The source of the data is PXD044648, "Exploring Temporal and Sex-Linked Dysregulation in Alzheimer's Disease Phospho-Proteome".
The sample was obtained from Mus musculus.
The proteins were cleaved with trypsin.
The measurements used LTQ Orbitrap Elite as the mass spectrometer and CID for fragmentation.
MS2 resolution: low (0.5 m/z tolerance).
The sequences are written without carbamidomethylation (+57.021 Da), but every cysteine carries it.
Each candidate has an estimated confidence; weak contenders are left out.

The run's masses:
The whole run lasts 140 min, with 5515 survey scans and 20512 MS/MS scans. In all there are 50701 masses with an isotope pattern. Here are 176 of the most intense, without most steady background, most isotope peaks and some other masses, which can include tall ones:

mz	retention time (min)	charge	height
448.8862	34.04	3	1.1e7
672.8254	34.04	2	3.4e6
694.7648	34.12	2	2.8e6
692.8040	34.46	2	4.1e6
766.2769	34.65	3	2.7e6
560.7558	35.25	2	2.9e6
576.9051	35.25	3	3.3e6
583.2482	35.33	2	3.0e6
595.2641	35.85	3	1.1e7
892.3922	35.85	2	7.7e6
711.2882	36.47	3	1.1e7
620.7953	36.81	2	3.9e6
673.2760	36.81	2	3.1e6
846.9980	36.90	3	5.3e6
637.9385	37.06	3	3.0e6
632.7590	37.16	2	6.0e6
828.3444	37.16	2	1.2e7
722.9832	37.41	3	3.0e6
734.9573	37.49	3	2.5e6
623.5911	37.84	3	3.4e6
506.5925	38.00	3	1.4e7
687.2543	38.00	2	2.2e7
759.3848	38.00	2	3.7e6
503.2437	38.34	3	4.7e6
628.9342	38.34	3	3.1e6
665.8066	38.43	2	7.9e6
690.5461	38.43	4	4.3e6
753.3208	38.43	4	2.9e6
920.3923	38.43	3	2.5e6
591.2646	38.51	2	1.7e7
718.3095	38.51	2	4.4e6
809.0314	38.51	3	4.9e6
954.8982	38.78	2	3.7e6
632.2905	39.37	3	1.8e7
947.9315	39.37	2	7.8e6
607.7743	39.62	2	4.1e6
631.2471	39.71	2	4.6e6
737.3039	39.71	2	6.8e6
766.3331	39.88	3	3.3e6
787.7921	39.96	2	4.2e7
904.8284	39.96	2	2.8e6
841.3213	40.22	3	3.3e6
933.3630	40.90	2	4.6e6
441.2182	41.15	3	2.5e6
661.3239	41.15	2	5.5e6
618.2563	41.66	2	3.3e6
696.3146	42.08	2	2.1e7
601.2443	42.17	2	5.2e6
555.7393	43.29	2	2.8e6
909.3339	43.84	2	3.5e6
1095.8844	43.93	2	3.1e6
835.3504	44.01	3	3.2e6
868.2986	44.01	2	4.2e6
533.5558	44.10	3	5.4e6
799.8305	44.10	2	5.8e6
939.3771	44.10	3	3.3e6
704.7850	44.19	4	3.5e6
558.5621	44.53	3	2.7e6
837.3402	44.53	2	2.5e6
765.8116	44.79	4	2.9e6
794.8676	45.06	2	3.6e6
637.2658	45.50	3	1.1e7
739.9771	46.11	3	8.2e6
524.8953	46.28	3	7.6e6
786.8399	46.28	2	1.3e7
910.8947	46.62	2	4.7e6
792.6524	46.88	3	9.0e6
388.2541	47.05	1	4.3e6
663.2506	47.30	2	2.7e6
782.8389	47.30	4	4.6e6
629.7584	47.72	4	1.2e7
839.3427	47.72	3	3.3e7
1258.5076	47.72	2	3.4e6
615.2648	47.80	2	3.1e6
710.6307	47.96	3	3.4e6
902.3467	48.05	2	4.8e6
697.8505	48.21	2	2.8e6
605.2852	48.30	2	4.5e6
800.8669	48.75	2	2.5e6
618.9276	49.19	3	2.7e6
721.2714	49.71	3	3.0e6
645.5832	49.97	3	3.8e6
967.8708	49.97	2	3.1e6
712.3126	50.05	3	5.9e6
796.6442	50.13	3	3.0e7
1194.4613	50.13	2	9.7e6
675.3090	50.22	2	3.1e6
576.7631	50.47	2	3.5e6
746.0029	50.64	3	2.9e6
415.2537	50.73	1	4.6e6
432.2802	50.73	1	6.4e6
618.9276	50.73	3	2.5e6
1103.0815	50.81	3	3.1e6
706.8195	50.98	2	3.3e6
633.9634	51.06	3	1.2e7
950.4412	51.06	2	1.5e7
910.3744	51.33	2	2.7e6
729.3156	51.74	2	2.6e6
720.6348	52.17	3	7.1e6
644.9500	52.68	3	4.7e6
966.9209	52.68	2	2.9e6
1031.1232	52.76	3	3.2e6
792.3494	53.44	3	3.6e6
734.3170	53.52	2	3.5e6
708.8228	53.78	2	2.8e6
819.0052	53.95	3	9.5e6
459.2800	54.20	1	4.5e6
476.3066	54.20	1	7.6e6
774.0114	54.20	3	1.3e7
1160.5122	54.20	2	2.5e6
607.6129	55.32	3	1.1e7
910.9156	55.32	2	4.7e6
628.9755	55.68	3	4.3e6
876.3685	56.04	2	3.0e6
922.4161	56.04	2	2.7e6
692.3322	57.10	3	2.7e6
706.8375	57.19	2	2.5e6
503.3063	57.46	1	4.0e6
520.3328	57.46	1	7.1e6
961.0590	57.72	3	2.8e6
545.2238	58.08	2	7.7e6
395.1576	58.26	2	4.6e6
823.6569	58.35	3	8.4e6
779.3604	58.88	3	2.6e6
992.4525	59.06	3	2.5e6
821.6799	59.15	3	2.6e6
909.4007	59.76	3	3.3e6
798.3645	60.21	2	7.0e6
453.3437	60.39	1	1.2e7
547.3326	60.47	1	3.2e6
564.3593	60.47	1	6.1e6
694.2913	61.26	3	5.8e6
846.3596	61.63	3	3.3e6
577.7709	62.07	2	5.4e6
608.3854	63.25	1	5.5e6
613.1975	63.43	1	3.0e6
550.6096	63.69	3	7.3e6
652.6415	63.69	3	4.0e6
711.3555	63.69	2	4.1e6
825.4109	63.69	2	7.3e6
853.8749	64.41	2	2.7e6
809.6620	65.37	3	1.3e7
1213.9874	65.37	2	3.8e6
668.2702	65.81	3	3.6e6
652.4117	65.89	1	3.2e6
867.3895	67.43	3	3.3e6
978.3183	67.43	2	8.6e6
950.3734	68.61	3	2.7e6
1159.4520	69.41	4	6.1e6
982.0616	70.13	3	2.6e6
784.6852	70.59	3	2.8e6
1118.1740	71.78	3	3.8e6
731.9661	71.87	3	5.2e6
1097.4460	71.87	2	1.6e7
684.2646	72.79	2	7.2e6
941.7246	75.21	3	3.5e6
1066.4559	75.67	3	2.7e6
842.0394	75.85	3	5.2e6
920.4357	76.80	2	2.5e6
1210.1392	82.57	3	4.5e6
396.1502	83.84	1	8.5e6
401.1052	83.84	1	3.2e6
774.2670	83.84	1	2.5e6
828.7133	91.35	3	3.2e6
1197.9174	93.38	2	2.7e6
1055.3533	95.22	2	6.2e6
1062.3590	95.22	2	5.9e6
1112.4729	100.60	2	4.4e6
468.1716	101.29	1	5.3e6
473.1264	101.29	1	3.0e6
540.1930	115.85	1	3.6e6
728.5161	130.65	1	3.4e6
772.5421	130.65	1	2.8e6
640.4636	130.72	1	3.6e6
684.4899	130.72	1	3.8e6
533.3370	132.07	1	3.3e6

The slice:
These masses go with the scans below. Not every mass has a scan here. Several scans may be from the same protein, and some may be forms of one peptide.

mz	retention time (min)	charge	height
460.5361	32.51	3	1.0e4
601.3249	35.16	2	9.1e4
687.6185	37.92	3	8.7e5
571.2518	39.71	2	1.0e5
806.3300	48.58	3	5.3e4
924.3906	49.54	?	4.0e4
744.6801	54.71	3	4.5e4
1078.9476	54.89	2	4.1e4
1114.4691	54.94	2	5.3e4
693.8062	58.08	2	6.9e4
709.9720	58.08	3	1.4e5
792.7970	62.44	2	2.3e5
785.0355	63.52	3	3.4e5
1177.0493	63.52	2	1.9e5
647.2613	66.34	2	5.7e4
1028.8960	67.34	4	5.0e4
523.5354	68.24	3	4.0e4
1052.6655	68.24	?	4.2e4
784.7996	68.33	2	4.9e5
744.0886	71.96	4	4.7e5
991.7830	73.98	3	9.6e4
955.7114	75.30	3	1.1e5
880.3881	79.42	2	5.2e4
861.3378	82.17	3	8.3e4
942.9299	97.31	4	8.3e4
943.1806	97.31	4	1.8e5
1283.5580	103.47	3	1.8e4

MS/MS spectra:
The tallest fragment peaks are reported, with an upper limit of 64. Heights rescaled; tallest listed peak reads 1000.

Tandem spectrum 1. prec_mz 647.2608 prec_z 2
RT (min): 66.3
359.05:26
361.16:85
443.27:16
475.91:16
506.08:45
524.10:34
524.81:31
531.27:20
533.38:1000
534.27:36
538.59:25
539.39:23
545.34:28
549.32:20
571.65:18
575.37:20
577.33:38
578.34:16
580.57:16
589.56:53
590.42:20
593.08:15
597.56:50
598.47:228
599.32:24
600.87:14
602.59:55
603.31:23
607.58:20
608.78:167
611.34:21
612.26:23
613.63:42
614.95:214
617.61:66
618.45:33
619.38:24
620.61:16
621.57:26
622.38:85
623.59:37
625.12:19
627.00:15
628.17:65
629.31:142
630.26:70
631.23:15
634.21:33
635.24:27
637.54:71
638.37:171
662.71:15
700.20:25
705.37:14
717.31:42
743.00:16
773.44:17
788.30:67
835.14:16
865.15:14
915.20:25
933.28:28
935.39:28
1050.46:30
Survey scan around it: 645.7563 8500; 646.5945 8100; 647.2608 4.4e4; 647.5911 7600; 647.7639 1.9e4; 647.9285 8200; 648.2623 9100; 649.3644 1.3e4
Fragment assignments: 598.47 -> precursor-H3PO4 2+, 638.37 -> precursor-H2O 2+, 788.30 -> y6, 603.31 -> b5-H2O, 575.37 -> y5-H3PO4
Peptide matches:
  RSDFDFS[+79.9663]DPK - moderate, 70%

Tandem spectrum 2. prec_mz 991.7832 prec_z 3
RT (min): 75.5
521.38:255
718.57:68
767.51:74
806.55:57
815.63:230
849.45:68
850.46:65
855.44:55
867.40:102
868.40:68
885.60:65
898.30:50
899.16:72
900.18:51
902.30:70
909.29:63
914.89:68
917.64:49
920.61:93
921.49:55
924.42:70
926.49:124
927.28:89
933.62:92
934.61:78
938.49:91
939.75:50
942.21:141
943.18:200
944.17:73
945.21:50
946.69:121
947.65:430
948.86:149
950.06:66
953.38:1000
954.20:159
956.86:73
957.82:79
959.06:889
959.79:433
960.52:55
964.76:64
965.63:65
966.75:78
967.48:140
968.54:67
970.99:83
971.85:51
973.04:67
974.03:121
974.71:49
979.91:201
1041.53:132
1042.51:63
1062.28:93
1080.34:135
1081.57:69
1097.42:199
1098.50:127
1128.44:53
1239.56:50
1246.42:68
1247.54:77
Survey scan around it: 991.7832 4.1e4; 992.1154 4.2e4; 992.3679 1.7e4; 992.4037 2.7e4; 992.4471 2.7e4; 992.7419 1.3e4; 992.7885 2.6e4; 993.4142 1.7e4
Fragment assignments: 959.06 -> precursor-H3PO4 3+, 947.65 -> y17 2+, 521.38 -> y9 2+, 815.63 -> y15 2+, 967.48 -> b8, 1080.34 -> b9, 1041.53 -> y9, 926.49 -> y8-H2O, 938.49 -> y17-H2O 2+, 966.75 -> b18-H3PO4 2+, 968.54 -> b8 M+1, 1042.51 -> y9 M+1, 1128.44 -> y10
Peptide matches:
  EVHDELEDLPS[+79.9663]PPPPLSPPPTTS[+79.9663]PHK - moderate, 65%
  EVHDELEDLPSPPPPLS[+79.9663]PPPTTS[+79.9663]PHK - very weak, 10%
  EVHDELEDLPS[+79.9663]PPPPLSPPPTT[+79.9663]SPHK - very weak, 5%
  EVHDELEDLPS[+79.9663]PPPPLSPPPT[+79.9663]TSPHK - very weak, 5%
The site of the modification is ambiguous.

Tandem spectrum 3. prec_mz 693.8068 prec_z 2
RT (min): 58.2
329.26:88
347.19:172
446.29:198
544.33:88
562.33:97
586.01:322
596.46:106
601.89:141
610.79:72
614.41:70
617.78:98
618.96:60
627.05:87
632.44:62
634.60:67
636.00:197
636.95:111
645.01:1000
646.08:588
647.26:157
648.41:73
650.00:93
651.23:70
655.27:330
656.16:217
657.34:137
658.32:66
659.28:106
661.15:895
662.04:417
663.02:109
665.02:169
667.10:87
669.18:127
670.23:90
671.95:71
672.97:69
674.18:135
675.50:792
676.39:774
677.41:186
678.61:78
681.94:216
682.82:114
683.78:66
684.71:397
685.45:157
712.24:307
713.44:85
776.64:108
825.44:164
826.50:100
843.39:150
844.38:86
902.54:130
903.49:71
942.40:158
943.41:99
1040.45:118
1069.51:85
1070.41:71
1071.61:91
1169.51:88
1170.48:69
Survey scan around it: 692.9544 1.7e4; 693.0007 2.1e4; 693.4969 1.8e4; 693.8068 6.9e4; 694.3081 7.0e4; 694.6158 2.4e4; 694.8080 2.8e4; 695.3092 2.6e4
Fragment assignments: 645.01 -> precursor-H3PO4 2+, 675.50 -> b6, 684.71 -> precursor-H2O 2+, 586.01 -> y10 2+, 712.24 -> y6, 446.29 -> y4, 347.19 -> y3, 825.44 -> y7, 942.40 -> b9-H3PO4, 843.39 -> b8-H3PO4, 1040.45 -> b9, 826.50 -> y7 M+1, 943.41 -> b9-H3PO4 M+1, 562.33 -> b5, 1169.51 -> b10, 844.38 -> b8-H3PO4 M+1, 1069.51 -> y9, 1070.41 -> y9 M+1, 614.41 -> y6-H3PO4
Peptide matches:
  DTTDELS[+79.9663]VVEAK - very strong, 99%

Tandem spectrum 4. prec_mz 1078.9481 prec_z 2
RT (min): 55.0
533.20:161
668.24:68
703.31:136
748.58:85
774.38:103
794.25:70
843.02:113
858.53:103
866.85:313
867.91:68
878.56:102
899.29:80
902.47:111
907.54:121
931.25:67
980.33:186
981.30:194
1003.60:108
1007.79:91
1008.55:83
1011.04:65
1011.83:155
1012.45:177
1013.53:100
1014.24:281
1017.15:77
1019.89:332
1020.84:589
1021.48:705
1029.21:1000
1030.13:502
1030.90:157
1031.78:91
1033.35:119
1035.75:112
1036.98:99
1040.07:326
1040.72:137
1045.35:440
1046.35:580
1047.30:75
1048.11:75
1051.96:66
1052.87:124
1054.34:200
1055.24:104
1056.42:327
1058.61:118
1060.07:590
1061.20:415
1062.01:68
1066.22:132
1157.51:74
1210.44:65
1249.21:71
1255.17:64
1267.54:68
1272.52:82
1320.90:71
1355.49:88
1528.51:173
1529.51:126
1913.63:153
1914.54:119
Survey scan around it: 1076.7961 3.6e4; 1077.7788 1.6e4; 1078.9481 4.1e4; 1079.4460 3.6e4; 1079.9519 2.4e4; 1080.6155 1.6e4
Fragment assignments: 1014.24 -> y21 2+ or y11-NH3, 1528.51 -> y16, 533.20 -> y5, 1913.63 -> b20, 703.31 -> y7, 907.54 -> y19 2+, 1914.54 -> b20 M+1, 843.02 -> y18 2+, 902.47 -> y10, 774.38 -> y8, 858.53 -> y19-H3PO4 2+, 1355.49 -> a14, 1272.52 -> y14-H3PO4, 1157.51 -> b12-H3PO4, 794.25 -> y18-H3PO4 2+, 668.24 -> b7-H2O, 1255.17 -> b12
Peptide matches:
  EDVEGVGTS[+79.9663]DGEGAAGLSSDPK - moderate, 80%
  EDVEGVGT[+79.9663]SDGEGAAGLSSDPK - very weak, 15%
The site of the modification is ambiguous.

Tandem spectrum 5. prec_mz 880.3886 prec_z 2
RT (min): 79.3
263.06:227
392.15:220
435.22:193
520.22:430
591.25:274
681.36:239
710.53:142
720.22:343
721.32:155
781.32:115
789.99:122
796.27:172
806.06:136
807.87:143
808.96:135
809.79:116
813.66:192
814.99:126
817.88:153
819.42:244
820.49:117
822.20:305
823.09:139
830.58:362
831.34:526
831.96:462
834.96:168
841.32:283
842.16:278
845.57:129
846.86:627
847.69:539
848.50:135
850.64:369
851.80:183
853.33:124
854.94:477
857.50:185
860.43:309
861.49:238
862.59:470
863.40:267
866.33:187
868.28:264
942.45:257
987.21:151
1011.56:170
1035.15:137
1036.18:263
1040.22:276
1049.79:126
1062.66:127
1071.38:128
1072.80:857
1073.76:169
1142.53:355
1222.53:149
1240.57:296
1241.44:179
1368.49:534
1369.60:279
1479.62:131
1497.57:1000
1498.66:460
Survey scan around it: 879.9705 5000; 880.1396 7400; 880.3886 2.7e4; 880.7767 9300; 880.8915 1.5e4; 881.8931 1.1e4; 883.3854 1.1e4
Compared with scan 3, this peptide measures about 373.16 Da heavier. The peaks in common include that scan's b9. Shifted by that mass: scan 3's y3 to 720.22 (y6 here), y4 to 819.42 (y7 here).
Fragment assignments: 1497.57 -> b13, 1368.49 -> b12, 831.34 -> precursor-H3PO4 2+, 1498.66 -> b13 M+1, 520.22 -> y4, 1142.53 -> b11-H3PO4, 720.22 -> y6, 1240.57 -> b11, 1369.60 -> b12 M+1, 1040.22 -> b9, 591.25 -> y5, 942.45 -> b9-H3PO4, 819.42 -> y7, 263.06 -> y2, 392.15 -> y3, 1241.44 -> b11 M+1, 721.32 -> y6 M+1, 1479.62 -> b13-H2O, 1071.38 -> b10-H3PO4, 820.49 -> y7 M+1
Peptide matches:
  DTTDELS[+79.9663]VVEAKEPF - weak, 55%
  DT[+79.9663]TDELSVVEAKEPF - very weak, 25%
  DTT[+79.9663]DELSVVEAKEPF - very weak, 20%
The site of the modification is ambiguous.

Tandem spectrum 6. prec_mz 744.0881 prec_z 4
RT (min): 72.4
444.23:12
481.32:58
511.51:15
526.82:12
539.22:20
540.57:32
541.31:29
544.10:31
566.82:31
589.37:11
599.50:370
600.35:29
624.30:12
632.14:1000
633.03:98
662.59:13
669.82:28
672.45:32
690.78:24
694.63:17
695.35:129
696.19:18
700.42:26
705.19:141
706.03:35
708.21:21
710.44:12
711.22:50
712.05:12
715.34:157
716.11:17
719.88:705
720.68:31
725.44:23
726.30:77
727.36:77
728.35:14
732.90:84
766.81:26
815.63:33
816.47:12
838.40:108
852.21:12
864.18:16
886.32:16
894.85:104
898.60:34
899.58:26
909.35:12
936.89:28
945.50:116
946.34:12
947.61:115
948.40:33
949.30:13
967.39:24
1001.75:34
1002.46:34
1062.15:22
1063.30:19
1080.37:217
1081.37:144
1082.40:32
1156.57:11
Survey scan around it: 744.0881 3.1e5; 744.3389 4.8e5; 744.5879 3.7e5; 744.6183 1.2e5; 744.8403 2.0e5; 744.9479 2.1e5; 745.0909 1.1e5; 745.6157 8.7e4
Fragment assignments: 632.14 -> y17 3+, 719.88 -> precursor-H3PO4 4+, 599.50 -> y17-H3PO4 3+ or y16 3+, 1080.37 -> b9, 1081.37 -> b9 M+1, 705.19 -> b6-H2O, 695.35 -> a6, 947.61 -> y17 2+, 706.03 -> b6-H2O M+1, 898.60 -> y17-H3PO4 2+, 815.63 -> y15 2+, 672.45 -> b12-H3PO4 2+, 967.39 -> b8
Peptide matches:
  EVHDELEDLPS[+79.9663]PPPPLS[+79.9663]PPPTTSPHK - weak, 50%
  EVHDELEDLPS[+79.9663]PPPPLSPPPTTS[+79.9663]PHK - very weak, 30%
The site of the modification is ambiguous.

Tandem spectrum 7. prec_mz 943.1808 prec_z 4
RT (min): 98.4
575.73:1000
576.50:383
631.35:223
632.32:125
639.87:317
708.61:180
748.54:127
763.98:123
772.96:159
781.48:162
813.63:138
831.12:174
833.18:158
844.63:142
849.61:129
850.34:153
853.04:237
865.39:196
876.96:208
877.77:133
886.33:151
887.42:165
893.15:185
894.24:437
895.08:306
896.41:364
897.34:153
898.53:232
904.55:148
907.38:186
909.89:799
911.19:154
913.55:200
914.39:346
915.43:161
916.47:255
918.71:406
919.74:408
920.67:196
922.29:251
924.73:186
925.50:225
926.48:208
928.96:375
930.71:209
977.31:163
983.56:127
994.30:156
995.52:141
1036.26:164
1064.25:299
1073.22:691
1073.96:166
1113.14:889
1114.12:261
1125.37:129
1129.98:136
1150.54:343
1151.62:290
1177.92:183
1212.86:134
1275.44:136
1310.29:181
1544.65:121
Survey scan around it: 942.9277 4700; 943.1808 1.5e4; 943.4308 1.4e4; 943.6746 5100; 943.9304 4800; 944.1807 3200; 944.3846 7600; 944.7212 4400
Fragment assignments: 575.73 -> y10 2+, 1113.14 -> y21 2+, 918.71 -> precursor-H3PO4 4+, 896.41 -> b9-H2O, 914.39 -> b9, 1150.54 -> y10, 639.87 -> y12 2+, 1064.25 -> y21-H3PO4 2+ or y20 2+, 1151.62 -> y10 M+1, 925.50 -> b18-H2O 2+, 1177.92 -> y22 2+, 1310.29 -> b26 2+, 887.42 -> y17 2+, 915.43 -> b9 M+1, 897.34 -> b9-H2O M+1, 1544.65 -> b15
Peptide matches:
  EGSLGDELLPLGYAEPEPQEGAS[+79.9663]AGAPSPTLELAS[+79.9663]R selected as M+1 - very weak, 20%
  EGSLGDELLPLGYAEPEPQEGAS[+79.9663]AGAPS[+79.9663]PTLELASR selected as M+1 - very weak, 20%
  EGS[+79.9663]LGDELLPLGYAEPEPQEGASAGAPS[+79.9663]PTLELASR selected as M+1 - very weak, 10%
  EGS[+79.9663]LGDELLPLGYAEPEPQEGASAGAPSPTLELAS[+79.9663]R selected as M+1 - very weak, 10%
The site of the modification is ambiguous.

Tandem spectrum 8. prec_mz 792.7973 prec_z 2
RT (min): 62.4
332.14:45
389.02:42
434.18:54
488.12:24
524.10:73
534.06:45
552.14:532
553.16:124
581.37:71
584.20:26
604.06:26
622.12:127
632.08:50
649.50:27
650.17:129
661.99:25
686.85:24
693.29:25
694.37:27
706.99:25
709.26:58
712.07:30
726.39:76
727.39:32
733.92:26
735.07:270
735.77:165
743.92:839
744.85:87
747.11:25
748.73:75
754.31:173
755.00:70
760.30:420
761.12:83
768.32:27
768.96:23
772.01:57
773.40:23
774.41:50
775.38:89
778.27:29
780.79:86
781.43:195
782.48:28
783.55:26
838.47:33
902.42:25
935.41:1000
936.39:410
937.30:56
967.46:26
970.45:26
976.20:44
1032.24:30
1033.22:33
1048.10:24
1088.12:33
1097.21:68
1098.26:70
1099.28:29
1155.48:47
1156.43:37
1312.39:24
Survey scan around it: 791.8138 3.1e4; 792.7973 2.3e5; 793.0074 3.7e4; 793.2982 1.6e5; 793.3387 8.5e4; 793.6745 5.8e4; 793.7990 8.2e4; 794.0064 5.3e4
Fragment assignments: 935.41 -> y7, 743.92 -> precursor-H3PO4 2+, 552.14 -> b5-H3PO4, 936.39 -> y7 M+1, 650.17 -> b5, 622.12 -> a5, 553.16 -> b5-H3PO4 M+1, 581.37 -> y4, 434.18 -> y3, 632.08 -> b5-H2O, 1155.48 -> y9, 332.14 -> b3-H3PO4, 389.02 -> b4-H3PO4, 1156.43 -> y9 M+1, 838.47 -> y6, 778.27 -> b7-H3PO4, 747.11 -> b6, 1312.39 -> b11-H3PO4
Peptide matches:
  S[+79.9663]M[+15.9949]DGYPEQFCVR - very strong, 99%

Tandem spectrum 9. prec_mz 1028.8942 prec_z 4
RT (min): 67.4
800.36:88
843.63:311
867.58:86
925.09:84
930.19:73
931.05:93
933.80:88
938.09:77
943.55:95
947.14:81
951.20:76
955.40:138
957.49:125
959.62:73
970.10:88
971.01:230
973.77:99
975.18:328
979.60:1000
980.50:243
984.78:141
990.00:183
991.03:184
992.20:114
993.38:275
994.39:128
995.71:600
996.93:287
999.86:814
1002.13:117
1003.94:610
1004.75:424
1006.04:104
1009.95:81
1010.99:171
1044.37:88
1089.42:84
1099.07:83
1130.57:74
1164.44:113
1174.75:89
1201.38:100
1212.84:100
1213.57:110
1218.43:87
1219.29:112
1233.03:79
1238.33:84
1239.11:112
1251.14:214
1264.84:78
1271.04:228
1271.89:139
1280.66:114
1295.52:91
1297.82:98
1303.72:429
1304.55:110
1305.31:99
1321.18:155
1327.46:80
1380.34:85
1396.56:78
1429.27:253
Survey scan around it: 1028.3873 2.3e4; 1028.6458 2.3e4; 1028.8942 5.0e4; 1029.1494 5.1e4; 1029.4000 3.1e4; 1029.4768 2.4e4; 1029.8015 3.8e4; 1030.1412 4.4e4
Fragment assignments: none made
Peptide matches: unassigned

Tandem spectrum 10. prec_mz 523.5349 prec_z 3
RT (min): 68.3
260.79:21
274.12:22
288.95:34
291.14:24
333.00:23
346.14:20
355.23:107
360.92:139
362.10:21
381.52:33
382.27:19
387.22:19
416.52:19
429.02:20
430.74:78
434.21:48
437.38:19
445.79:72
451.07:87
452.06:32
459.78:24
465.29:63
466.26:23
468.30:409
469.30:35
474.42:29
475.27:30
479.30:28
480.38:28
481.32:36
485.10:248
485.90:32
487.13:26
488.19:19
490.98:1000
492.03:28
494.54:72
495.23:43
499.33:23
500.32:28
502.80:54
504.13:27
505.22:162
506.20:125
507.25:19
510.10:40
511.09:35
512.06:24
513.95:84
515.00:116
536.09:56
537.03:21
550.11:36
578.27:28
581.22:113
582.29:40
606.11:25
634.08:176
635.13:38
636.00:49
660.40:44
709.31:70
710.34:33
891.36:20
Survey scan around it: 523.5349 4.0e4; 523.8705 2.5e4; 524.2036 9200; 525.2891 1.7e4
Relative to scan 8, the neutral mass is about 16.00 Da lighter. The peaks in common include that scan's y3 and y4. Shifted by that mass: that scan's b5 to 634.08.
Fragment assignments: 490.98 -> precursor-H3PO4 3+, 468.30 -> y7 2+, 634.08 -> b5, 581.22 -> y4, 355.23 -> y5 2+, 709.31 -> y5, 536.09 -> b5-H3PO4, 434.21 -> y3, 582.29 -> y4 M+1, 635.13 -> b5 M+1, 710.34 -> y5 M+1, 578.27 -> y9 2+, 274.12 -> y2, 537.03 -> b5-H3PO4 M+1
Peptide matches:
  S[+79.9663]MDGYPEQFCVR - very strong, 99%

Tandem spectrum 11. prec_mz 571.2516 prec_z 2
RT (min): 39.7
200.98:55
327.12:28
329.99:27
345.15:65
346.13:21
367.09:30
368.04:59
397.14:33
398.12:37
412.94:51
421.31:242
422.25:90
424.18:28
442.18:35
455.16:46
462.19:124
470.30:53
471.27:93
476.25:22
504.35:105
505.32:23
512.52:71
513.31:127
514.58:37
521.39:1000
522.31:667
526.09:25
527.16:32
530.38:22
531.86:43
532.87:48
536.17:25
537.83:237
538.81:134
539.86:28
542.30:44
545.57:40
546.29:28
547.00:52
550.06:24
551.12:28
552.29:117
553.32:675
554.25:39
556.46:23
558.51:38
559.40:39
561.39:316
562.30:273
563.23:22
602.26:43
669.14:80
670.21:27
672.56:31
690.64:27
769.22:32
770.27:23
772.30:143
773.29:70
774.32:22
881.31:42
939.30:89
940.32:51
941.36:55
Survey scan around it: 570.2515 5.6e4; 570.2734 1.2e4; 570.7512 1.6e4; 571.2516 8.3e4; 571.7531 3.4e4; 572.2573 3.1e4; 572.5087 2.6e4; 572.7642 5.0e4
Fragment assignments: 462.19 -> y8-H2O 2+, 504.35 -> y4-H2O, 471.27 -> y8 2+, 345.15 -> a4, 941.36 -> y8, 200.98 -> b2, 602.26 -> b6-H2O, 442.18 -> b5-H2O, 769.22 -> y6, 327.12 -> y3-H3PO4, 424.18 -> y4-H3PO4
Peptide matches:
  LSTASCPT[+79.9663]PK - strong, 85%
  LSTAS[+79.9663]CPTPK - very weak, 10%
The site of the modification is ambiguous.

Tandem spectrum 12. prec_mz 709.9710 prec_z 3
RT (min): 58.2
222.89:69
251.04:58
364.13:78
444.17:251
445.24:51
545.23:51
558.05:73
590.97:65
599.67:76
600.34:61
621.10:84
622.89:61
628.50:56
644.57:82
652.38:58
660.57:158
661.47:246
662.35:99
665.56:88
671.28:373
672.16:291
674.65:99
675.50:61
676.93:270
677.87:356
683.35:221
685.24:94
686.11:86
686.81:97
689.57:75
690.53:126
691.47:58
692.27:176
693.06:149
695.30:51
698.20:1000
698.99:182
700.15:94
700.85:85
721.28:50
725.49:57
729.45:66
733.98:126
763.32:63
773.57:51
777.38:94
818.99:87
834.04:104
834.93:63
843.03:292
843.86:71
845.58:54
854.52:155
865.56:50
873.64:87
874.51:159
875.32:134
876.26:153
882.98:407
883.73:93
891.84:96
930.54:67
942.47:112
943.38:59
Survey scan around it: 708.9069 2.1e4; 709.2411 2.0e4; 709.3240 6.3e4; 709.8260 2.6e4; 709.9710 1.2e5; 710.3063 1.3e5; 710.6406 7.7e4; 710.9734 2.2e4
Fragment assignments: none made
Peptide matches: not identified

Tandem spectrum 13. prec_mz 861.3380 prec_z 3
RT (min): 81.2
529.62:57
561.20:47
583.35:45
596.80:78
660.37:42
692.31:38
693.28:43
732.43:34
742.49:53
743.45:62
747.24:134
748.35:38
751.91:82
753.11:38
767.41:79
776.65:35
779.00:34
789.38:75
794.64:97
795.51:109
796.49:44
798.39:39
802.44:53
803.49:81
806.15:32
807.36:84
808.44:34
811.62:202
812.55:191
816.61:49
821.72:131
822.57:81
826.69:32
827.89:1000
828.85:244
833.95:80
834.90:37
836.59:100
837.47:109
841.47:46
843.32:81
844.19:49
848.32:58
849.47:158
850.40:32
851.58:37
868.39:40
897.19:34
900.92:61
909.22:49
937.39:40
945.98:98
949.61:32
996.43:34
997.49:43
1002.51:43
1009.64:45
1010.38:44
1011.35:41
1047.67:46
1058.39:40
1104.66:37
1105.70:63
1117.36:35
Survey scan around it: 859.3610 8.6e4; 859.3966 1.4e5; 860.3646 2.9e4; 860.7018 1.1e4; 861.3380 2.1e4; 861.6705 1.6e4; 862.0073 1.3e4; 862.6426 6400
Fragment assignments: 811.62 -> b14 2+, 747.24 -> y5, 945.98 -> y15 2+, 843.32 -> y6-NH3, 844.19 -> y6-NH3 M+1, 561.20 -> y4, 692.31 -> b6, 748.35 -> y5 M+1
Peptide matches:
  GDEDFQSDSDS[+79.9663]FNPTLWEEQR - weak, 40%
  GDEDFQSDS[+79.9663]DSFNPTLWEEQR - very weak, 30%
  GDEDFQS[+79.9663]DSDSFNPTLWEEQR - very weak, 25%
The site of the modification is ambiguous.

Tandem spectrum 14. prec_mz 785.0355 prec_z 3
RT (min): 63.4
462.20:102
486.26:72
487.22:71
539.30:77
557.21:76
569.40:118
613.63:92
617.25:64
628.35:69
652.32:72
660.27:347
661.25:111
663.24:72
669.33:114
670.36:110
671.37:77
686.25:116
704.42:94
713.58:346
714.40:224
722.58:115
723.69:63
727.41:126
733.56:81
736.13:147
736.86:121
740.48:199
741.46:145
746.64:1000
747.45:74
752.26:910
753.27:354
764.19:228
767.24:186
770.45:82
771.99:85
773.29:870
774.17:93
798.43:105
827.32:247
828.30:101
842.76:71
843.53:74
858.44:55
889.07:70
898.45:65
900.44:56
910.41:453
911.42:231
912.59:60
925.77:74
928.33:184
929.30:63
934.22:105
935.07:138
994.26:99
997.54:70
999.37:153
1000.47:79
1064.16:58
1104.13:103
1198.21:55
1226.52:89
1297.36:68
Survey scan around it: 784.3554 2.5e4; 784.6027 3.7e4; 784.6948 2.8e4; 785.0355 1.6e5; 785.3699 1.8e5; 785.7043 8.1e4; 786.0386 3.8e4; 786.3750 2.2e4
Fragment assignments: 752.26 -> precursor-H3PO4 3+, 910.41 -> b9, 660.27 -> y6, 713.58 -> b15 2+, 827.32 -> y7, 911.42 -> b9 M+1, 764.19 -> b16 2+, 740.48 -> b7, 928.33 -> y8, 999.37 -> y9, 935.07 -> y19 2+, 569.40 -> b12-H2O 2+, 722.58 -> y14 2+, 669.33 -> b6, 661.25 -> y6 M+1, 798.43 -> b17-H3PO4 2+ or y16-H2O 2+, 1104.13 -> b22 2+ or y22-H2O 2+, 462.20 -> y4, 828.30 -> y7 M+1, 704.42 -> b15-H2O 2+, 1226.52 -> b13, 1000.47 -> y9 M+1, 539.30 -> b5-NH3, 652.32 -> b6-NH3, 842.76 -> y17 2+, 997.54 -> b10, 929.30 -> y8 M+1, 1064.16 -> y22-H3PO4 2+
Peptide matches:
  QVQEAIAGISSAAQATS[+79.9663]PTDEAK - very strong, 98%

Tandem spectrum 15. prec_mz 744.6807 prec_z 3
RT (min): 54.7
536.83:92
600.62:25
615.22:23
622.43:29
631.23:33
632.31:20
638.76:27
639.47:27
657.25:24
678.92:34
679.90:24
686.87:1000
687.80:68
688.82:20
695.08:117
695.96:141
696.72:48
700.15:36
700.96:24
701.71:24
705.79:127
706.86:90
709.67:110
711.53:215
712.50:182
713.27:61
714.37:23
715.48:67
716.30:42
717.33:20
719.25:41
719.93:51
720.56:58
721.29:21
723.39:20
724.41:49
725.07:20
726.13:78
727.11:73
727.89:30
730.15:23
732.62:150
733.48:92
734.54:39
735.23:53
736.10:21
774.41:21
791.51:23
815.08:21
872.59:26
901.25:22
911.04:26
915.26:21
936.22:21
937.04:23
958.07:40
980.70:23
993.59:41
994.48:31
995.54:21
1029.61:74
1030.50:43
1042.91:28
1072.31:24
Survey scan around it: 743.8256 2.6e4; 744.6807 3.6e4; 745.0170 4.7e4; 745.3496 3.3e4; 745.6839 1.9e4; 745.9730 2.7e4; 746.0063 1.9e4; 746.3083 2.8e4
Fragment assignments: 686.87 -> y19 3+, 536.83 -> y10 2+
Peptide matches:
  SSPCSTGEILKPPPPSEGS[+79.9663]PK - moderate, 80%
  SSPCSTGEILKPPPPS[+79.9663]EGSPK - very weak, 15%
The site of the modification is ambiguous.

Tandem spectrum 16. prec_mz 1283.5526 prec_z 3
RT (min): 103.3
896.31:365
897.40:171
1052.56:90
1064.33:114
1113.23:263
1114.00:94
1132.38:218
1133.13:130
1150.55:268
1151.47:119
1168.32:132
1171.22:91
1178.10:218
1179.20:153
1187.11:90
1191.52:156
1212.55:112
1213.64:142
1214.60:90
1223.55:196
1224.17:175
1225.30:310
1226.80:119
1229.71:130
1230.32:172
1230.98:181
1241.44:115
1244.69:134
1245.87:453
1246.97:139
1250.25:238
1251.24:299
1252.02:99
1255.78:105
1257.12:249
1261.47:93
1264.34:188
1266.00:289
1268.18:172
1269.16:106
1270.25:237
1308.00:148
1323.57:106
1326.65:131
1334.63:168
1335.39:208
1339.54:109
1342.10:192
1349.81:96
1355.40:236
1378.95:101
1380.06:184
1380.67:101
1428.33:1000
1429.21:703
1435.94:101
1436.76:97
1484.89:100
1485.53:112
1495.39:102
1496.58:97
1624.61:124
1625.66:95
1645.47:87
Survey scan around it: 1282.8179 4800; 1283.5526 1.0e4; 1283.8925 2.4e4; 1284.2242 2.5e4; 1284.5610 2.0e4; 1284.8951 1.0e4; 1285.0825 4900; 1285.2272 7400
Fragment assignments: 1428.33 -> y27 2+, 1245.87 -> y24-H3PO4 2+, 896.31 -> b9-H3PO4, 1150.55 -> y10, 1113.23 -> y21 2+, 897.40 -> b9-H3PO4 M+1, 1326.65 -> b13-H3PO4, 1624.61 -> b15, 1151.47 -> y10 M+1, 1484.89 -> y28 2+, 1349.81 -> b27-H3PO4 2+ or y13, 1625.66 -> b15 M+1, 1052.56 -> y10-H3PO4
Peptide matches:
  EGS[+79.9663]LGDELLPLGYAEPEPQEGAS[+79.9663]AGAPS[+79.9663]PTLELASR - very weak, 25%
  EGS[+79.9663]LGDELLPLGYAEPEPQEGASAGAPS[+79.9663]PTLELAS[+79.9663]R - very weak, 20%
  EGS[+79.9663]LGDELLPLGYAEPEPQEGAS[+79.9663]AGAPSPTLELAS[+79.9663]R - very weak, 15%
  EGS[+79.9663]LGDELLPLGYAEPEPQEGASAGAPS[+79.9663]PT[+79.9663]LELASR - very weak, 5%
The site of the modification is ambiguous.

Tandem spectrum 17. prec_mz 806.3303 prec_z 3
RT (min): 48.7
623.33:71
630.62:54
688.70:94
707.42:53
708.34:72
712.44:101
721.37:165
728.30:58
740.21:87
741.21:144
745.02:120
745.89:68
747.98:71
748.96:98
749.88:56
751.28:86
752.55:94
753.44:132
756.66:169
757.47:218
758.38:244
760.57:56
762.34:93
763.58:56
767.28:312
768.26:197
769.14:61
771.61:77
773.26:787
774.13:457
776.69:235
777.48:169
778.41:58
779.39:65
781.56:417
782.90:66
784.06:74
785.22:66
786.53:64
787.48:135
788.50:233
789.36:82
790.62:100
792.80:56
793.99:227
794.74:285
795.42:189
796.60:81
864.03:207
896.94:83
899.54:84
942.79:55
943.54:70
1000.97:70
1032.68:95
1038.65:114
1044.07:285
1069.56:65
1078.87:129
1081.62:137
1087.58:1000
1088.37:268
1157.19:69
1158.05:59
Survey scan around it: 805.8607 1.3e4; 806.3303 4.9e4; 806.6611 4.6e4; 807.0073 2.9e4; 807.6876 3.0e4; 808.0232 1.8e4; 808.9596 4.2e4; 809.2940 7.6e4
Fragment assignments: 1087.58 -> y20 2+, 1044.07 -> y19 2+ or b20 2+, 864.03 -> y15 2+, 721.37 -> y12 2+, 753.44 -> b15-H3PO4 2+, 745.02 -> b14 2+, 1038.65 -> y20-H3PO4 2+, 899.54 -> y16 2+
Peptide matches:
  NESSDSALGDS[+79.9663]ESEDTGPDIRR - very weak, 30%
  NESSDSALGDSES[+79.9663]EDTGPDIRR - very weak, 30%
  NESSDSALGDSESEDT[+79.9663]GPDIRR - very weak, 25%
The site of the modification is ambiguous.

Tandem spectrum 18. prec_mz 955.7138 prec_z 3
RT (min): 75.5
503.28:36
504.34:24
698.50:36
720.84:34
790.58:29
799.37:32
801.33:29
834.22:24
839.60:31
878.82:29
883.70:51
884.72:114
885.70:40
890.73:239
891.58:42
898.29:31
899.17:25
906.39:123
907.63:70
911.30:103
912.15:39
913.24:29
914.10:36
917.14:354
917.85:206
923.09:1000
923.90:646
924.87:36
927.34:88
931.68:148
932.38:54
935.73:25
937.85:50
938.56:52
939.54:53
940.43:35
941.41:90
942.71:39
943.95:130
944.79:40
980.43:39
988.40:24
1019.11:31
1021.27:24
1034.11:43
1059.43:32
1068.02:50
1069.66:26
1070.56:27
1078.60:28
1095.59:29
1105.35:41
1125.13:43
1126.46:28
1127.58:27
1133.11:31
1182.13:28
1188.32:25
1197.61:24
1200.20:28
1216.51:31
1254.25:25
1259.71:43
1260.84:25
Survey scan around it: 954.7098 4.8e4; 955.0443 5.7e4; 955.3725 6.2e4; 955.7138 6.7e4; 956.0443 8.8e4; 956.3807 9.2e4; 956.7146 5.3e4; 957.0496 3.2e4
Fragment assignments: 931.68 -> b17-H3PO4 2+, 906.39 -> y10, 941.41 -> b9, 1068.02 -> y20 2+, 503.28 -> y5, 1133.11 -> b22-H3PO4 2+, 790.58 -> b15-H3PO4 2+, 1078.60 -> b10, 1188.32 -> y12, 988.40 -> b19-H3PO4 2+
Peptide matches:
  APLSFTNPLHS[+79.9663]DDSDS[+79.9663]DGGSSDGAVTR - very weak, 25%
  APLSFTNPLHS[+79.9663]DDS[+79.9663]DSDGGSSDGAVTR - very weak, 20%
  APLSFTNPLHSDDS[+79.9663]DS[+79.9663]DGGSSDGAVTR - very weak, 15%
  APLSFTNPLHS[+79.9663]DDSDSDGGS[+79.9663]SDGAVTR - very weak, 5%
The site of the modification is ambiguous.

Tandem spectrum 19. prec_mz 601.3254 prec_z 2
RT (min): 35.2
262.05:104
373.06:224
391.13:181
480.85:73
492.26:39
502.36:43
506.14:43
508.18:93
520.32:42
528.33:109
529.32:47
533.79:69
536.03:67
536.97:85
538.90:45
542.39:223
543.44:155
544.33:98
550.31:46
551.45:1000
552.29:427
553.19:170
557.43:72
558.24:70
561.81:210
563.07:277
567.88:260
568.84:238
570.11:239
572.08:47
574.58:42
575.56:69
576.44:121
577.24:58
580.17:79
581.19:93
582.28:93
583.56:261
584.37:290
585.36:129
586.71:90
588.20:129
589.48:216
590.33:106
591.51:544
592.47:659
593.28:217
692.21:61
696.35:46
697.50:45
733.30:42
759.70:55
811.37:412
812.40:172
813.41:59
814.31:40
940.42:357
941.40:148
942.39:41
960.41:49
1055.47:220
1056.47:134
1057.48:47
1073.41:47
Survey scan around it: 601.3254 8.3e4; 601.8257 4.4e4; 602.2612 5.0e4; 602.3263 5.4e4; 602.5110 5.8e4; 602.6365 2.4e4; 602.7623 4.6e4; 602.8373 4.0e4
Fragment assignments: none made
Peptide matches: unassigned

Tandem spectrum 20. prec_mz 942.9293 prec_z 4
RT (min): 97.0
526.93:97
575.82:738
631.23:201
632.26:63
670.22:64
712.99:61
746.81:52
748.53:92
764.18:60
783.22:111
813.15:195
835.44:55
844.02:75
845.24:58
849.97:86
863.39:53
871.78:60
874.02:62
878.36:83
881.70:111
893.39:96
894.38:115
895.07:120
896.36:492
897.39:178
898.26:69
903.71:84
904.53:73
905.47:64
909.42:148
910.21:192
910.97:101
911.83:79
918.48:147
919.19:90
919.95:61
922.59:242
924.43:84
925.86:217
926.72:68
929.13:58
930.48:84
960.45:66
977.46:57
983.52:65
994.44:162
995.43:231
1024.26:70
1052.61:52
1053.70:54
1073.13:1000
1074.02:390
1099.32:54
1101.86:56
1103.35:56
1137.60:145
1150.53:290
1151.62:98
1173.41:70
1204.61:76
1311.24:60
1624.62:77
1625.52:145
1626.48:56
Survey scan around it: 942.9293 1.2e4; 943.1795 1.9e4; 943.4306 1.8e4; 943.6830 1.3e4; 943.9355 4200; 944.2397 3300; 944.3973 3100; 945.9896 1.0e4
Fragment assignments: 1073.13 -> y21 2+, 575.82 -> y10 2+, 896.36 -> b9-H3PO4, 1150.53 -> y10, 925.86 -> b18-H3PO4 2+ or b17 2+, 897.39 -> b9-H3PO4 M+1, 994.44 -> b9, 918.48 -> precursor-H3PO4 4+, 1137.60 -> y22 2+, 783.22 -> y16 2+ or b8-H3PO4, 1151.62 -> y10 M+1, 526.93 -> y10-H3PO4 2+, 748.53 -> b14 2+, 1624.62 -> b15, 1053.70 -> y9, 863.39 -> b8-H2O, 1052.61 -> y10-H3PO4
Peptide matches:
  EGS[+79.9663]LGDELLPLGYAEPEPQEGASAGAPS[+79.9663]PTLELASR - weak, 50%
  EGS[+79.9663]LGDELLPLGYAEPEPQEGASAGAPSPTLELAS[+79.9663]R - very weak, 30%
  EGS[+79.9663]LGDELLPLGYAEPEPQEGASAGAPSPT[+79.9663]LELASR - very weak, 10%
The site of the modification is ambiguous.

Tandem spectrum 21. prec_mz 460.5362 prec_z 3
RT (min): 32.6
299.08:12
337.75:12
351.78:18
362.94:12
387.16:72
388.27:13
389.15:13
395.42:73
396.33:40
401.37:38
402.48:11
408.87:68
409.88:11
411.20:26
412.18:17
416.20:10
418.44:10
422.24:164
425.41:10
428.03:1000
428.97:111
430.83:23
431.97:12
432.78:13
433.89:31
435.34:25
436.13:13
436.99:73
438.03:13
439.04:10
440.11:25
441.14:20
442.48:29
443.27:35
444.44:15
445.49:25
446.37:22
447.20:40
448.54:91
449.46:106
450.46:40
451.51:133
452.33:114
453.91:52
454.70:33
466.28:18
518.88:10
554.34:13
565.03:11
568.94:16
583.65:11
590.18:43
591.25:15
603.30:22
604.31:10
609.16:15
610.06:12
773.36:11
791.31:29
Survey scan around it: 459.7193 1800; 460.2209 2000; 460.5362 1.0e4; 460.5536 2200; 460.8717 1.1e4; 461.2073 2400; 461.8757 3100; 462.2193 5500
Fragment assignments: 428.03 -> precursor-H3PO4 3+, 387.16 -> y8-H3PO4 2+, 411.20 -> y3-H2O
Peptide matches:
  FM[+15.9949]ITGGSLQDS[+79.9663]K - very weak, 20%
  FM[+15.9949]ITGGS[+79.9663]LQDSK - very weak, 5%
The site of the modification is ambiguous.

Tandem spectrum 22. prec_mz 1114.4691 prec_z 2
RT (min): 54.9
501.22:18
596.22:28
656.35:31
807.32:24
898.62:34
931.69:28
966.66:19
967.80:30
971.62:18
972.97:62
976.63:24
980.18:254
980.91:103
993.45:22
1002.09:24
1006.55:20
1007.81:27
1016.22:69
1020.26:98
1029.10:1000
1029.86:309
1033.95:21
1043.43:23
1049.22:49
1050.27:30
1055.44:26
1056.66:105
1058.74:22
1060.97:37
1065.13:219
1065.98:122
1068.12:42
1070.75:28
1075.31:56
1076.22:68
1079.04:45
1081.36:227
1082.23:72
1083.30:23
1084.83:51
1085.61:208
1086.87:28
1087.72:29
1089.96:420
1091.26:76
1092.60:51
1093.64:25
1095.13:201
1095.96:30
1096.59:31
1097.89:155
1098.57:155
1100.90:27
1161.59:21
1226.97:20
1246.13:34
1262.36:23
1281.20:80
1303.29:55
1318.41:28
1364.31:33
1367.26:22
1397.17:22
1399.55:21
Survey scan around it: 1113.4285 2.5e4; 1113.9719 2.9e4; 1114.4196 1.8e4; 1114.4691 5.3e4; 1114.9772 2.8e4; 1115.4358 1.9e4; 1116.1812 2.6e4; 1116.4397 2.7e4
Fragment assignments: none made
Peptide matches: no peptide assigned

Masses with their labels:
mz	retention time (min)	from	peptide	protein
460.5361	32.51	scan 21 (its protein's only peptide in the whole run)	FM[+15.9949]ITGGSLQDS[+79.9663]K (only a guess)	Tatdn1, if the peptide is right (rests on one peptide)
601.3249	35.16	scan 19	unknown	-
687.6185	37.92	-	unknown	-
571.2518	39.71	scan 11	LSTASCPT[+79.9663]PK (site uncertain)	Gphn
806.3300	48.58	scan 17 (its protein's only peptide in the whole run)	NESSDSALGDS[+79.9663]ESEDTGPDIRR (site uncertain)	Fnip1 (rests on one peptide)
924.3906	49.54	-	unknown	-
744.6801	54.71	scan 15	SSPCSTGEILKPPPPSEGS[+79.9663]PK (site uncertain)	Camsap3
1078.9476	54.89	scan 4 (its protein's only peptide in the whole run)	EDVEGVGTS[+79.9663]DGEGAAGLSSDPK (site uncertain)	Cdc26 (rests on one peptide)
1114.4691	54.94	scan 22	unknown	-
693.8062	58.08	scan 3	DTTDELS[+79.9663]VVEAK	Gjc3
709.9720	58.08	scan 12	unknown	-
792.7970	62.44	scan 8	S[+79.9663]M[+15.9949]DGYPEQFCVR	Lrrc7
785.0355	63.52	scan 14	QVQEAIAGISSAAQATS[+79.9663]PTDEAK	Ctnna2
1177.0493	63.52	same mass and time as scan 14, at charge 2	QVQEAIAGISSAAQATS[+79.9663]PTDEAK	Ctnna2
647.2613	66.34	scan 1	RSDFDFS[+79.9663]DPK (uncertain)	Vps13a, if the peptide is right
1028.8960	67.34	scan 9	unknown	-
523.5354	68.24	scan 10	S[+79.9663]MDGYPEQFCVR	Lrrc7
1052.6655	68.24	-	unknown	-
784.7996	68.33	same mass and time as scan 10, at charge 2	S[+79.9663]MDGYPEQFCVR	Lrrc7
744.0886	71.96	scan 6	EVHDELEDLPS[+79.9663]PPPPLS[+79.9663]PPPTTSPHK (site uncertain)	Gphn
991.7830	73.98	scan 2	EVHDELEDLPS[+79.9663]PPPPLSPPPTTS[+79.9663]PHK (site uncertain)	Gphn
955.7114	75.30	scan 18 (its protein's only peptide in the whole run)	APLSFTNPLHS[+79.9663]DDSDS[+79.9663]DGGSSDGAVTR (only a guess)	Ptpn12, if the peptide is right (rests on one peptide)
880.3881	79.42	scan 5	DTTDELS[+79.9663]VVEAKEPF (site uncertain)	Gjc3
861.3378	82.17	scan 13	GDEDFQSDSDS[+79.9663]FNPTLWEEQR (site uncertain)	Lrrc7
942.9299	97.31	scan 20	EGS[+79.9663]LGDELLPLGYAEPEPQEGASAGAPS[+79.9663]PTLELASR (site uncertain)	Kctd12
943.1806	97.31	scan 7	EGSLGDELLPLGYAEPEPQEGAS[+79.9663]AGAPSPTLELAS[+79.9663]R selected as M+1 (only a guess)	Kctd12, if the peptide is right
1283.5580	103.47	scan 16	EGS[+79.9663]LGDELLPLGYAEPEPQEGAS[+79.9663]AGAPS[+79.9663]PTLELASR (only a guess)	Kctd12, if the peptide is right

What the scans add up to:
- Scans 2, 6 and 11: 2 peptides of Gephyrin (Gphn, Q8BUV3). These scans cover residues 178-203 and 279-288 of its 769 residues.
- Scans 3 and 5: 2 peptides of Gap junction gamma-3 protein (Gjc3, Q921C1). These scans cover residues 255-269 of its 269 residues.
- Scans 8, 10 and 13: 2 peptides of Leucine-rich repeat-containing protein 7 (Lrrc7, Q80TE7). These scans cover residues 433-453 and 1392-1403 of its 1490 residues.